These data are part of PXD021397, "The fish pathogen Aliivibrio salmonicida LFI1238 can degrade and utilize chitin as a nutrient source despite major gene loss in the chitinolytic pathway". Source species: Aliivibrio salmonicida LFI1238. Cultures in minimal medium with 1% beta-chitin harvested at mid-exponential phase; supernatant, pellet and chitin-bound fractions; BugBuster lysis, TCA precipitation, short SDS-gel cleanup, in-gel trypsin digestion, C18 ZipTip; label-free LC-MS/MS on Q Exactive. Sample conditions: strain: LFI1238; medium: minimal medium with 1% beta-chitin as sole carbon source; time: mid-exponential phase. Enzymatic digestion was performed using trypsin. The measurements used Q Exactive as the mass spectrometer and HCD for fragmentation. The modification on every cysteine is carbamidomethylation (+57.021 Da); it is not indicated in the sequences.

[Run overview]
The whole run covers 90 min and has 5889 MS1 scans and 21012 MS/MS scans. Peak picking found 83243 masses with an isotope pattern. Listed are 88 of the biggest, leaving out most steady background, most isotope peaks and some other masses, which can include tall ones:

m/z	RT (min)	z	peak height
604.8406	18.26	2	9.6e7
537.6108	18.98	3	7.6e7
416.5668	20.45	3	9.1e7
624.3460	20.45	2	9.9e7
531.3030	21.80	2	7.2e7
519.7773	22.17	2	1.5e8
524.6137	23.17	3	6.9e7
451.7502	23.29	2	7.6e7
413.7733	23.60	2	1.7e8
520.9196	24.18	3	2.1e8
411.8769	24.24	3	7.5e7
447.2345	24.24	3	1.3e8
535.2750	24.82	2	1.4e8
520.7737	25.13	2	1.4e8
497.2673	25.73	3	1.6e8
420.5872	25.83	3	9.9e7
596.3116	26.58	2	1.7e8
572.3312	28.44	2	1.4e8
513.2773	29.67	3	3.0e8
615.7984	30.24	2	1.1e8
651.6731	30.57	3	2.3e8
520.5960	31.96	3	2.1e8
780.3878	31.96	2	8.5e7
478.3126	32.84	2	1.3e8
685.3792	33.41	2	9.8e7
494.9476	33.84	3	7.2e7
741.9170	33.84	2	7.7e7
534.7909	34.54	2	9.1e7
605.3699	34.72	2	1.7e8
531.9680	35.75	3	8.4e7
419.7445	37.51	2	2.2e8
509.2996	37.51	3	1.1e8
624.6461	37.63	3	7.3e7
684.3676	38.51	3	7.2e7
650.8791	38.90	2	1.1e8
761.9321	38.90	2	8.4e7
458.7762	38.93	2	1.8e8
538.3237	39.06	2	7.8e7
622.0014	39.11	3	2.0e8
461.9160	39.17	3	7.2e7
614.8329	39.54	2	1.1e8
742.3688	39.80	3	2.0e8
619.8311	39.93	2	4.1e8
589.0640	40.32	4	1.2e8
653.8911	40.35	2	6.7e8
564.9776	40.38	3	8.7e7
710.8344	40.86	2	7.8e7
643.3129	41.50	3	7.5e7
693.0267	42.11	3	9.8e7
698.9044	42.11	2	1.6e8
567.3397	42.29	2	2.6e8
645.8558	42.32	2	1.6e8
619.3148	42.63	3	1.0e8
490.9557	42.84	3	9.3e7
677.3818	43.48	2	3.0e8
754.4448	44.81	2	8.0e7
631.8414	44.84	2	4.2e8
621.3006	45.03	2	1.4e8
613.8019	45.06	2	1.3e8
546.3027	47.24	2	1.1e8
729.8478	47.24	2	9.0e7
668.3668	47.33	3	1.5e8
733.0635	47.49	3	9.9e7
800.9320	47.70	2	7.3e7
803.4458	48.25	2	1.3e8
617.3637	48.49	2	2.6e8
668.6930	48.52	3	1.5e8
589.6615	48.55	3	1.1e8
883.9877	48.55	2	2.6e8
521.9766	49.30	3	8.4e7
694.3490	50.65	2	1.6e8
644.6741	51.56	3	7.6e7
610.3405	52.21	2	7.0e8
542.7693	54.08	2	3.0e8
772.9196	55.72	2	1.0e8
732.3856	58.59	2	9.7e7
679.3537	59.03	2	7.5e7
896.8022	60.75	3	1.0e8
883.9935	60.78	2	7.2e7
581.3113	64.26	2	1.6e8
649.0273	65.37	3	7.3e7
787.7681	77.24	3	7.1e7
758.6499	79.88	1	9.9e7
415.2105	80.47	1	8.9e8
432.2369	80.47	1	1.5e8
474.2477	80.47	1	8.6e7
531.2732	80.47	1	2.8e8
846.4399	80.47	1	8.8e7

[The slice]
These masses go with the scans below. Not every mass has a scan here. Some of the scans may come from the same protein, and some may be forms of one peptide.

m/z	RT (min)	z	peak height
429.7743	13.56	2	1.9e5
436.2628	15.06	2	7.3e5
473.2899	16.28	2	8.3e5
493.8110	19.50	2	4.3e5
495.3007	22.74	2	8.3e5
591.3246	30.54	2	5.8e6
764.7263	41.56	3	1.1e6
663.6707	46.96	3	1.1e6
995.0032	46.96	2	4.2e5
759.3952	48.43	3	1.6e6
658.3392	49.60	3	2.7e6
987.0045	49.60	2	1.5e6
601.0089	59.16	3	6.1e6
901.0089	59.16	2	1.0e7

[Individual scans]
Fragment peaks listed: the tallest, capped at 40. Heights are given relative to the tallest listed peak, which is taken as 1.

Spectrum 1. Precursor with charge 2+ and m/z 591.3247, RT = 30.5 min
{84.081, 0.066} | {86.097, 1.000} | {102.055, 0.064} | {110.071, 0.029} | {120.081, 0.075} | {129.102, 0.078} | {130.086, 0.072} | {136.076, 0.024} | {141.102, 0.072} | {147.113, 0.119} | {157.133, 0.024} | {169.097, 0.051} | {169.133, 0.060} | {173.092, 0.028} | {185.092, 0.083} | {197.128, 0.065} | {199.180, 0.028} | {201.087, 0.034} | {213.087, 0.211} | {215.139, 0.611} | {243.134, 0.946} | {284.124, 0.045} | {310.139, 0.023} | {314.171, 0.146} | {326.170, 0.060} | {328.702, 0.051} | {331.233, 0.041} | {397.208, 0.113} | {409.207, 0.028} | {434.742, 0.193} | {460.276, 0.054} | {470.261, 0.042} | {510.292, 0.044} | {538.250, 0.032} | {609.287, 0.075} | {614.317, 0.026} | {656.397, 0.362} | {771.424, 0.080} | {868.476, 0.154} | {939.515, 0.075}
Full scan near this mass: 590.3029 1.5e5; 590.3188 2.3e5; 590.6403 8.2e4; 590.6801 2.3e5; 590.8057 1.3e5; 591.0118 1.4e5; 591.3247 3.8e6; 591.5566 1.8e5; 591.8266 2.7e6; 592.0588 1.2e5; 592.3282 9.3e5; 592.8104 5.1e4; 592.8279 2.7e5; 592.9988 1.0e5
Proposed peptides:
1. IEAPDPVEAIK, 99%
Protein: DNA-binding protein (VSAL_I1284, B6EK19)
Peak identities: {"147.113": "y1", "331.233": "y3", "460.276": "y4", "656.397": "y6", "328.702": "y6^2", "771.424": "y7", "868.476": "y8", "434.742": "y8^2", "939.515": "y9", "470.261": "y9^2", "243.134": "b2", "314.171": "b3", "129.102": "y1-H2O", "130.086": "y1-NH3", "215.139": "a2", "141.102": "internal-AP-CO", "169.097": "internal-AP", "169.133": "internal-PV-CO", "173.092": "internal-EA-CO", "185.092": "internal-PD-CO", "197.128": "internal-PV", "201.087": "internal-EA", "213.087": "internal-PD", "284.124": "internal-APD", "310.139": "internal-PDP", "326.170": "internal-PVE", "397.208": "internal-PVEA", "409.207": "internal-PDPV", "510.292": "internal-PVEAI", "538.250": "internal-PDPVE", "609.287": "internal-PDPVEA", "84.081": "immonium K-NH3", "86.097": "immonium L/I", "102.055": "immonium E"}

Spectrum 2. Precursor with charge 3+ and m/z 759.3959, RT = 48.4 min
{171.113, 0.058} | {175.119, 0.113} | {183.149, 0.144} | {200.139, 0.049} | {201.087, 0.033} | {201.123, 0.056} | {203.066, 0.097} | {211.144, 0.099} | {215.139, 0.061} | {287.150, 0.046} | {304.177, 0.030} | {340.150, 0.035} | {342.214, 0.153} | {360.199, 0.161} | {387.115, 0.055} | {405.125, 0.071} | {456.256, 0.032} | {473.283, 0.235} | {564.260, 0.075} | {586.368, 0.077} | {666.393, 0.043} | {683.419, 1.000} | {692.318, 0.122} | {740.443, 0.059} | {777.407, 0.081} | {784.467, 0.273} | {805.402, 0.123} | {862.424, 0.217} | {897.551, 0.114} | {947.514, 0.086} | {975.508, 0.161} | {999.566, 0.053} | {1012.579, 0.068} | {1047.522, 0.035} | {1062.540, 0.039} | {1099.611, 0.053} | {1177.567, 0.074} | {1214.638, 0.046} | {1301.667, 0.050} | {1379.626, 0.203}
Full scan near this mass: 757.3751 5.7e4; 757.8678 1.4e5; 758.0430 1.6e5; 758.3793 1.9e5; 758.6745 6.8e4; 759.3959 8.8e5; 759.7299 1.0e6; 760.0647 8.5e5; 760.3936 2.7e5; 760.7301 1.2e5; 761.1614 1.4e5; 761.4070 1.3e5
Proposed peptides:
1. FRMEQLGLSDSDLTPILGQR, 99%
Protein: DNA-binding protein (VSAL_I1284, B6EK19)
Peak identities: {"175.119": "y1", "360.199": "y3", "473.283": "y4", "586.368": "y5", "683.419": "y6", "342.214": "y6^2", "784.467": "y7", "897.551": "y8", "1012.579": "y9", "1099.611": "y10", "1214.638": "y11", "1301.667": "y12", "304.177": "b2", "564.260": "b4", "692.318": "b5", "805.402": "b6", "862.424": "b7", "975.508": "b8", "1062.540": "b9", "1177.567": "b10", "1379.626": "b12", "456.256": "y4-NH3", "666.393": "y6-NH3", "287.150": "b2-NH3", "777.407": "a6", "947.514": "a8", "171.113": "internal-LG", "183.149": "internal-PI-CO", "201.123": "internal-LS", "203.066": "internal-SD", "211.144": "internal-PI", "215.139": "internal-LT", "405.125": "internal-SDSD"}

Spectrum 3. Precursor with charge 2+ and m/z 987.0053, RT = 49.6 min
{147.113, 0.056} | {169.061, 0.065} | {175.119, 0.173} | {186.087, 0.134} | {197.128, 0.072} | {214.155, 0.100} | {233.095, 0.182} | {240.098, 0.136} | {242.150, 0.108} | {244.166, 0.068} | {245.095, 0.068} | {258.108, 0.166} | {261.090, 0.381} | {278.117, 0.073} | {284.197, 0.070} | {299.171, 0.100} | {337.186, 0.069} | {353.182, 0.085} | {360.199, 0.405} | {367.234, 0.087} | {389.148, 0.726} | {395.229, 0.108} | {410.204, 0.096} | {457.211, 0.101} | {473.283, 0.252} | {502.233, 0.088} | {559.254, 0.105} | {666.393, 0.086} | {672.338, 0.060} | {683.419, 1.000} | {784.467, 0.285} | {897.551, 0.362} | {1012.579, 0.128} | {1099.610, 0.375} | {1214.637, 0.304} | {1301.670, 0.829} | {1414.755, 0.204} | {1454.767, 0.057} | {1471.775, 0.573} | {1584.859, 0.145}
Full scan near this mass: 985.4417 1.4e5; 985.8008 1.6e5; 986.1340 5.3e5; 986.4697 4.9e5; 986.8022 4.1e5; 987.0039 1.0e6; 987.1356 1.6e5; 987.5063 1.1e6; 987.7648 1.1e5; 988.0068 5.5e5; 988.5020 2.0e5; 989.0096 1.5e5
Compared with scan 2, this peptide measures about 303.17 Da lighter. The peaks in common include that scan's y4, y6, y7, y8, y9, y10, y11 and y12. Shifted by that mass: that scan's b4 to 261.090 (b2 here), b5 to 389.148 (b3 here), b6 to 502.233 (b4 here), b7 to 559.254 (b5 here), b8 to 672.338 (b6 here).
Proposed peptides:
1. MEQLGLSDSDLTPILGQR, 99%
Protein: DNA-binding protein (VSAL_I1284, B6EK19)
Peak identities: {"175.119": "y1", "360.199": "y3", "473.283": "y4", "683.419": "y6", "784.467": "y7", "897.551": "y8", "1012.579": "y9", "1099.610": "y10", "1214.637": "y11", "1301.670": "y12", "1414.755": "y13", "1471.775": "y14", "1584.859": "y15", "261.090": "b2", "389.148": "b3", "502.233": "b4", "559.254": "b5", "672.338": "b6", "666.393": "y6-NH3", "233.095": "a2", "186.087": "internal-GQ", "214.155": "internal-QL-CO", "240.098": "internal-EQ-H2O", "242.150": "internal-QL", "258.108": "internal-EQ", "284.197": "internal-LGL", "299.171": "internal-QLG"}

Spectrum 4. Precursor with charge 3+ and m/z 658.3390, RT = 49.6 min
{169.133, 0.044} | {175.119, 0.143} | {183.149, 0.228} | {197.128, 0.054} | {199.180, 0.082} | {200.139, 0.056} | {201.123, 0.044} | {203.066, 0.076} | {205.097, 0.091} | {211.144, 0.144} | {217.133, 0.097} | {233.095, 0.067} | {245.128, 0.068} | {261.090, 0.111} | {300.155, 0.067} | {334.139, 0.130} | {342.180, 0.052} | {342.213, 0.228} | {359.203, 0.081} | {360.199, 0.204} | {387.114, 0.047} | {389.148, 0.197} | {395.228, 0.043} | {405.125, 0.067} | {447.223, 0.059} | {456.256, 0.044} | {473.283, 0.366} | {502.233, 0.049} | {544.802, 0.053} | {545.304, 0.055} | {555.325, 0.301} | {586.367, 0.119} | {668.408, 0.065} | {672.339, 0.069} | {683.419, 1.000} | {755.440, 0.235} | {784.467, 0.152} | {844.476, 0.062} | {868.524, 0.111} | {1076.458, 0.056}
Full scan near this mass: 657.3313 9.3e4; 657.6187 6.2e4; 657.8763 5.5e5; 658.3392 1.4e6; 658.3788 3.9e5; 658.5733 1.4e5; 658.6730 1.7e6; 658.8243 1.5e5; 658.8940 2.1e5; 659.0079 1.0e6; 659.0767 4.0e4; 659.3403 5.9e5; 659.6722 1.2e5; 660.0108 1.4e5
Same neutral mass as scan 3, in a different charge state and at about the same time. The peaks in common include that scan's b3, b4, b6, y1, y3, y4, y6 and y7.
Proposed peptides:
1. MEQLGLSDSDLTPILGQR, 99%
Protein: DNA-binding protein (VSAL_I1284, B6EK19)
Peak identities: {"175.119": "y1", "360.199": "y3", "473.283": "y4", "586.367": "y5", "683.419": "y6", "342.213": "y6^2", "784.467": "y7", "261.090": "b2", "389.148": "b3", "502.233": "b4", "672.339": "b6", "1076.458": "b10", "456.256": "y4-NH3", "233.095": "a2", "183.149": "internal-PI-CO", "201.123": "internal-LS", "203.066": "internal-SD", "211.144": "internal-PI", "405.125": "internal-SDSD"}
Probable second peptide in the scan: FGELLSLPVPSR [z=2] - b2 205.097, b3 334.139, y3 359.203, b4 447.223, y5 555.325, y6 668.408, y7 755.440, y8 868.524

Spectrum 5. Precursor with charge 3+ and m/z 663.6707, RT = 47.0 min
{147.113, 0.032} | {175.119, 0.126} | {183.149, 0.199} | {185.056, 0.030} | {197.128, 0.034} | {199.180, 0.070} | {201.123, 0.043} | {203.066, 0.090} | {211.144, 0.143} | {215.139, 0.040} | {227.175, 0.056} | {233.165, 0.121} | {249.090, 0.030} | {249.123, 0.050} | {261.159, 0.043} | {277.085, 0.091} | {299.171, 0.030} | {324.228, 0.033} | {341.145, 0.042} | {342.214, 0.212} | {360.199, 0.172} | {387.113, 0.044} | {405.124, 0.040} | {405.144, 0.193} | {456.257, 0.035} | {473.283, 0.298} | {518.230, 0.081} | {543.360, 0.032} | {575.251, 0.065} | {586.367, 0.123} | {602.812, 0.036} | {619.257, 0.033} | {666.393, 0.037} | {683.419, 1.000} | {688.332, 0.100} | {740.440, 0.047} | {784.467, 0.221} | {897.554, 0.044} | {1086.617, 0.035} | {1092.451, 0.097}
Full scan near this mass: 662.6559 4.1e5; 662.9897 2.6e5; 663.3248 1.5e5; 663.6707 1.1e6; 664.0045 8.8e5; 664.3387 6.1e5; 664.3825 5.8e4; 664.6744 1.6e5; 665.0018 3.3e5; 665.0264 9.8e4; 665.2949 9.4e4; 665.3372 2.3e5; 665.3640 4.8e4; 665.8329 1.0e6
Relative to scan 3, this peptide measures about 15.99 Da heavier. The peaks in common include scan 3's y1, y3, y4, y6, y7 and y8. Shifted by that mass: scan 3's b2 to 277.085, b3 to 405.144, b4 to 518.230, b5 to 575.251, b6 to 688.332.
Proposed peptides:
1. M[+15.9949]EQLGLSDSDLTPILGQR, 99%
Protein: DNA-binding protein (VSAL_I1284, B6EK19)
Peak identities: {"175.119": "y1", "360.199": "y3", "473.283": "y4", "586.367": "y5", "683.419": "y6", "342.214": "y6^2", "784.467": "y7", "897.554": "y8", "277.085": "b2", "405.144": "b3", "518.230": "b4", "575.251": "b5", "688.332": "b6", "1092.451": "b10", "456.257": "y4-NH3", "666.393": "y6-NH3", "341.145": "b3-CH4SO", "249.090": "a2", "183.149": "internal-PI-CO", "185.056": "internal-SD-H2O", "197.128": "internal-LT-H2O", "199.180": "internal-IL-CO", "201.123": "internal-LS", "203.066": "internal-SD", "211.144": "internal-PI", "215.139": "internal-LT", "227.175": "internal-IL", "299.171": "internal-QLG", "324.228": "internal-PIL", "405.124": "internal-SDSD"}

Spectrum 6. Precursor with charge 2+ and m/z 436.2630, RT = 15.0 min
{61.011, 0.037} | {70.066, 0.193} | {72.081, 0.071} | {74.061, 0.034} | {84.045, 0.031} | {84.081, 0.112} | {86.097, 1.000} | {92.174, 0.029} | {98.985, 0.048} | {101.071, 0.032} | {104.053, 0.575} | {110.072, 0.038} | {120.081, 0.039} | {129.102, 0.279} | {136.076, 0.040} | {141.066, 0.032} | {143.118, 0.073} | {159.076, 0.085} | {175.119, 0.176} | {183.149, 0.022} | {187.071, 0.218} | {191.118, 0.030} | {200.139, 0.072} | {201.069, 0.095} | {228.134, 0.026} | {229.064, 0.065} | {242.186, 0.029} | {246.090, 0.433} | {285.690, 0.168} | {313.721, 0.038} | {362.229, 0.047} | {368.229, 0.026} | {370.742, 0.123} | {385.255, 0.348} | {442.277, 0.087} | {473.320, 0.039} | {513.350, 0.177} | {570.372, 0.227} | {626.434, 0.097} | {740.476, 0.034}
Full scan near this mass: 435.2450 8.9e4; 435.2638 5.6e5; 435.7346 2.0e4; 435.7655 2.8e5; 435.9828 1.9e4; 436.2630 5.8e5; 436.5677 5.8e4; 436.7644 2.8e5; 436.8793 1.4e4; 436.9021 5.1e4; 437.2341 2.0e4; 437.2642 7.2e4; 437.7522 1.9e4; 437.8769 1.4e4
Proposed peptides:
1. MNIKPIR, 99%
Protein: DNA-binding protein (VSAL_I1284, B6EK19)
Peak identities: {"175.119": "y1", "385.255": "y3", "513.350": "y4", "626.434": "y5", "313.721": "y5^2", "740.476": "y6", "370.742": "y6^2", "246.090": "b2", "368.229": "y3-NH3", "362.229": "y6-NH3^2", "229.064": "b2-NH3", "200.139": "internal-NI-CO", "228.134": "internal-NI", "242.186": "internal-IK", "70.066": "immonium P", "84.081": "immonium K-NH3", "86.097": "immonium L/I", "104.053": "immonium M"}

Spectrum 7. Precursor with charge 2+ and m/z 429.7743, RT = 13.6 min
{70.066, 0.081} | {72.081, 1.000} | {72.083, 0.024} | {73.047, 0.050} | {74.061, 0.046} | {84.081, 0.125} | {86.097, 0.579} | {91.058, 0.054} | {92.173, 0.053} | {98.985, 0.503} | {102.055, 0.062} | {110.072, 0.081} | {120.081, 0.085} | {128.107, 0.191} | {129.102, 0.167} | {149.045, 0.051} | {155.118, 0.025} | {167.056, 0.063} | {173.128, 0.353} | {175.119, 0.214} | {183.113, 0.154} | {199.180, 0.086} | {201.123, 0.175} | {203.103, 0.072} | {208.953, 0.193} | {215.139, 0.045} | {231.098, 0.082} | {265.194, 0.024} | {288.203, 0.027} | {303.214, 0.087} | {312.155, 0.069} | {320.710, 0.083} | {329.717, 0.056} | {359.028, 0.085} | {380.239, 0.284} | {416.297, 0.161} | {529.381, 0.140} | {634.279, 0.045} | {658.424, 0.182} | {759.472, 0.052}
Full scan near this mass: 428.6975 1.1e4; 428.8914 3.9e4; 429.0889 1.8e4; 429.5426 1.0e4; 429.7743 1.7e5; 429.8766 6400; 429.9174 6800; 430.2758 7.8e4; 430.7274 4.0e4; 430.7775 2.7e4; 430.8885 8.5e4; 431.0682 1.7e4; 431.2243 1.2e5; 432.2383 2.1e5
Proposed peptides:
1. VTEILKR, 99%
Protein: DNA-binding protein (VSAL_I1284, B6EK19)
Peak identities: {"175.119": "y1", "303.214": "y2", "416.297": "y3", "529.381": "y4", "265.194": "y4^2", "658.424": "y5", "329.717": "y5^2", "759.472": "y6", "380.239": "y6^2", "201.123": "b2", "320.710": "y5-H2O^2", "183.113": "b2-H2O", "312.155": "b3-H2O", "173.128": "a2", "203.103": "internal-TE-CO", "231.098": "internal-TE", "72.081": "immonium V", "74.061": "immonium T", "84.081": "immonium K-NH3", "86.097": "immonium L/I", "102.055": "immonium E"}

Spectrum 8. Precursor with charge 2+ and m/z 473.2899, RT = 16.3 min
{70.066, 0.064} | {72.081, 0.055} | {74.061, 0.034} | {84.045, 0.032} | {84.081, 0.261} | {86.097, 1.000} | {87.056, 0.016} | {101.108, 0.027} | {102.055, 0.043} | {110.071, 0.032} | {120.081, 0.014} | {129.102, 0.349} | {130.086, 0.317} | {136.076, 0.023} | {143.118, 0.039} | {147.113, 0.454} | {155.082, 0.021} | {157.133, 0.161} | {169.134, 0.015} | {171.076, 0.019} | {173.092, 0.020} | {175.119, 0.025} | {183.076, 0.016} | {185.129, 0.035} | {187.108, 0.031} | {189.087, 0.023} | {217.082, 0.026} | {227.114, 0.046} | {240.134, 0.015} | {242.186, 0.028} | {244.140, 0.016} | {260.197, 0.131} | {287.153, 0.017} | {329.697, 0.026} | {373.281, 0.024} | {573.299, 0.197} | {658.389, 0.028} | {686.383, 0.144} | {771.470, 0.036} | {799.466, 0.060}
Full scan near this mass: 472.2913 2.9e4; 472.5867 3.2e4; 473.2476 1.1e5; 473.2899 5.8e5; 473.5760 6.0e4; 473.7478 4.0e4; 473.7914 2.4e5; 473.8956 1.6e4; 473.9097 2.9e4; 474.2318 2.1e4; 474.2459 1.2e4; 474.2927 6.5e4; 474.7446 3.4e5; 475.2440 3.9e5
Proposed peptides:
1. SRVTEILK, 99%
Protein: DNA-binding protein (VSAL_I1284, B6EK19)
Peak identities: {"147.113": "y1", "260.197": "y2", "373.281": "y3", "244.140": "b2", "573.299": "b5", "287.153": "b5^2", "686.383": "b6", "799.466": "b7", "129.102": "y1-H2O", "130.086": "y1-NH3", "242.186": "y2-H2O", "227.114": "b2-NH3", "658.389": "a6", "771.470": "a7", "72.081": "immonium V", "74.061": "immonium T", "84.045": "immonium E-H2O", "84.081": "immonium K-NH3", "86.097": "immonium L/I", "101.108": "immonium K", "102.055": "immonium E"}

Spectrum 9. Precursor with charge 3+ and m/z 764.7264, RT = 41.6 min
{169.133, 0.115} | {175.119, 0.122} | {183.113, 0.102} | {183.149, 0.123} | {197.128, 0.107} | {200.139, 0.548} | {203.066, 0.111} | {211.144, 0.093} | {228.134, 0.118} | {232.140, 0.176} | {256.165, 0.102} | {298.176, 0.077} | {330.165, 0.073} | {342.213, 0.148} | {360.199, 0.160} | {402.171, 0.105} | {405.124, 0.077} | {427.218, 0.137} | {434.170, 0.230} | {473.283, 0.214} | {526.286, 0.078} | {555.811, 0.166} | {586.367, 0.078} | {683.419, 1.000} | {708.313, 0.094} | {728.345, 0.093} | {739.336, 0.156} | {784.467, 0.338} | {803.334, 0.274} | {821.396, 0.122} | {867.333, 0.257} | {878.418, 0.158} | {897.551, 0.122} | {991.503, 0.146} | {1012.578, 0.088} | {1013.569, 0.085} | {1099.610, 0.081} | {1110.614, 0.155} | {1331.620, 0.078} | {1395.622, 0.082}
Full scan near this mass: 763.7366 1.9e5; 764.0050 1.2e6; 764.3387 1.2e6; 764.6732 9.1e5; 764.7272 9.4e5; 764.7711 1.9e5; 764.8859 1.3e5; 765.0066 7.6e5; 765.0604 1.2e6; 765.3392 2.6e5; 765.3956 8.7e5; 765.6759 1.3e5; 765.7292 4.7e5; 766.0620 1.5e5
Relative to scan 2, the neutral mass is about 15.99 Da heavier. Recurring here: that scan's y4, y5, y6, y6^2, y7, y8, y9 and y10. Shifted by that mass: scan 2's b5 to 708.313, b6 to 821.396, b7 to 878.418, b8 to 991.503, b12 to 1395.622.
Proposed peptides:
1. FRM[+15.9949]EQLGLSDSDLTPILGQR, 99%
Protein: DNA-binding protein (VSAL_I1284, B6EK19)
Peak identities: {"175.119": "y1", "360.199": "y3", "473.283": "y4", "586.367": "y5", "683.419": "y6", "342.213": "y6^2", "784.467": "y7", "897.551": "y8", "1012.578": "y9", "1099.610": "y10", "708.313": "b5", "821.396": "b6", "878.418": "b7", "991.503": "b8", "1395.622": "b12", "1331.620": "b12-CH4SO", "183.149": "internal-PI-CO", "203.066": "internal-SD", "211.144": "internal-PI", "330.165": "internal-DLT", "405.124": "internal-SDSD", "427.218": "internal-DLTP"}

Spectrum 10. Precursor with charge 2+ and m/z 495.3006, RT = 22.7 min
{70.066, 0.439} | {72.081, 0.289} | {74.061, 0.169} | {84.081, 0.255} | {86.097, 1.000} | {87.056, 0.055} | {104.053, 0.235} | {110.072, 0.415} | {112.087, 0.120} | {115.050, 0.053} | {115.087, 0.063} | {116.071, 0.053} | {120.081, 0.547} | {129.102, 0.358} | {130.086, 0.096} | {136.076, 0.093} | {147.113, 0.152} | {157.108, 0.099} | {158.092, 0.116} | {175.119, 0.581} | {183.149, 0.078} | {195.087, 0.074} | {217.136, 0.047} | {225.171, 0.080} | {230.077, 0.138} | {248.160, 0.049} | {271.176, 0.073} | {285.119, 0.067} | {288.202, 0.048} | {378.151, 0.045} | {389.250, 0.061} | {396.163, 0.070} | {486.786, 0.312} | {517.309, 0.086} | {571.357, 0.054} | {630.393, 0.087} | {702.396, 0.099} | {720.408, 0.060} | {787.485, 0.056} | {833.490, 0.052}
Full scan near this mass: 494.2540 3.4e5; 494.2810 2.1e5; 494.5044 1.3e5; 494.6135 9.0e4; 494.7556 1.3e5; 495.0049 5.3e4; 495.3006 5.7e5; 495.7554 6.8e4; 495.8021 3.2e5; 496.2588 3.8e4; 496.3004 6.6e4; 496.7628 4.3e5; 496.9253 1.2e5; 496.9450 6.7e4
Proposed peptides:
1. RLSLTMIR, 99%
Protein: DNA-binding protein (VSAL_I1284, B6EK19)
Peak identities: {"175.119": "y1", "288.202": "y2", "720.408": "y6", "833.490": "y7", "571.357": "b5", "702.396": "b6", "157.108": "y1-H2O", "158.092": "y1-NH3", "271.176": "y2-NH3", "486.786": "p-NH3^2", "74.061": "immonium T", "86.097": "immonium L/I", "104.053": "immonium M", "112.087": "immonium R-NH3"}

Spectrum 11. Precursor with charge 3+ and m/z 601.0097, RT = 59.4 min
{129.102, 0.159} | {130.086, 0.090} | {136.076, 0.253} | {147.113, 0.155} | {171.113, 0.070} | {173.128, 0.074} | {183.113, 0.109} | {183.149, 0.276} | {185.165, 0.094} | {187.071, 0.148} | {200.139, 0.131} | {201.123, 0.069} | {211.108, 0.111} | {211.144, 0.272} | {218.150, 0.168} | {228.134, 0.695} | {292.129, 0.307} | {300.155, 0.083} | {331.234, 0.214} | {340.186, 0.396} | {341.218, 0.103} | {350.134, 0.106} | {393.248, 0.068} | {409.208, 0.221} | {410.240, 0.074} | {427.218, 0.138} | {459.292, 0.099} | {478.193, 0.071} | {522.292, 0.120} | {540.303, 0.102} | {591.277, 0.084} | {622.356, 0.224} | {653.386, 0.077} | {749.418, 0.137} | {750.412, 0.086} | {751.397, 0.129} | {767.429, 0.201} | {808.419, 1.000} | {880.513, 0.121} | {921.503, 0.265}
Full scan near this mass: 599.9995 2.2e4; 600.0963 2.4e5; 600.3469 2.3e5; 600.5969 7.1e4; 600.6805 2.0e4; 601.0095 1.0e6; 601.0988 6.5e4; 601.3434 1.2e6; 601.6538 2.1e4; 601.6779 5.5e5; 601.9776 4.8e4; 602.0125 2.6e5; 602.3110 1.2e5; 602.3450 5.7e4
Proposed peptides:
1. LNIPLESLIGEYQLAK, 99%
Protein: DNA-binding protein (VSAL_I1284, B6EK19)
Peak identities: {"147.113": "y1", "218.150": "y2", "331.234": "y3", "459.292": "y4", "622.356": "y5", "751.397": "y6", "808.419": "y7", "921.503": "y8", "228.134": "b2", "341.218": "b3", "767.429": "b7", "880.513": "b8", "129.102": "y1-H2O", "130.086": "y1-NH3", "201.123": "y2-NH3", "211.108": "b2-NH3", "749.418": "b7-H2O", "200.139": "a2", "171.113": "internal-IG", "183.149": "internal-IP-CO", "187.071": "internal-GE", "211.144": "internal-IP", "292.129": "internal-YQ", "300.155": "internal-IGE", "340.186": "internal-PLE", "350.134": "internal-GEY", "427.218": "internal-PLES", "478.193": "internal-GEYQ", "540.303": "internal-PLESL", "653.386": "internal-PLESLI", "136.076": "immonium Y"}

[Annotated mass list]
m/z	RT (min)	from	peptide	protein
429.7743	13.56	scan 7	VTEILKR	DNA-binding protein (B6EK19)
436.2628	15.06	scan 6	MNIKPIR	DNA-binding protein (B6EK19)
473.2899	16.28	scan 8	SRVTEILK	DNA-binding protein (B6EK19)
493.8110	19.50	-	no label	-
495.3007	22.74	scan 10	RLSLTMIR	DNA-binding protein (B6EK19)
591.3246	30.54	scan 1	IEAPDPVEAIK	DNA-binding protein (B6EK19)
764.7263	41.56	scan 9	FRM[+15.9949]EQLGLSDSDLTPILGQR	DNA-binding protein (B6EK19)
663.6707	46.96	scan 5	M[+15.9949]EQLGLSDSDLTPILGQR	DNA-binding protein (B6EK19)
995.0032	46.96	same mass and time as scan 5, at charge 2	M[+15.9949]EQLGLSDSDLTPILGQR	DNA-binding protein (B6EK19)
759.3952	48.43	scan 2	FRMEQLGLSDSDLTPILGQR	DNA-binding protein (B6EK19)
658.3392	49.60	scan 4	MEQLGLSDSDLTPILGQR	DNA-binding protein (B6EK19)
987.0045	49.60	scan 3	MEQLGLSDSDLTPILGQR	DNA-binding protein (B6EK19)
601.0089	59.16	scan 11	LNIPLESLIGEYQLAK	DNA-binding protein (B6EK19)
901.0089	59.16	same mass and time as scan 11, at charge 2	LNIPLESLIGEYQLAK	DNA-binding protein (B6EK19)

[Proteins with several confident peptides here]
- Scans 1, 2, 3, 4, 5, 6, 7, 8, 9, 10 and 11: 8 peptides of DNA-binding protein (VSAL_I1284, B6EK19). These scans cover residues 1-7, 55-94, 97-104 and 110-125 of its 125 residues.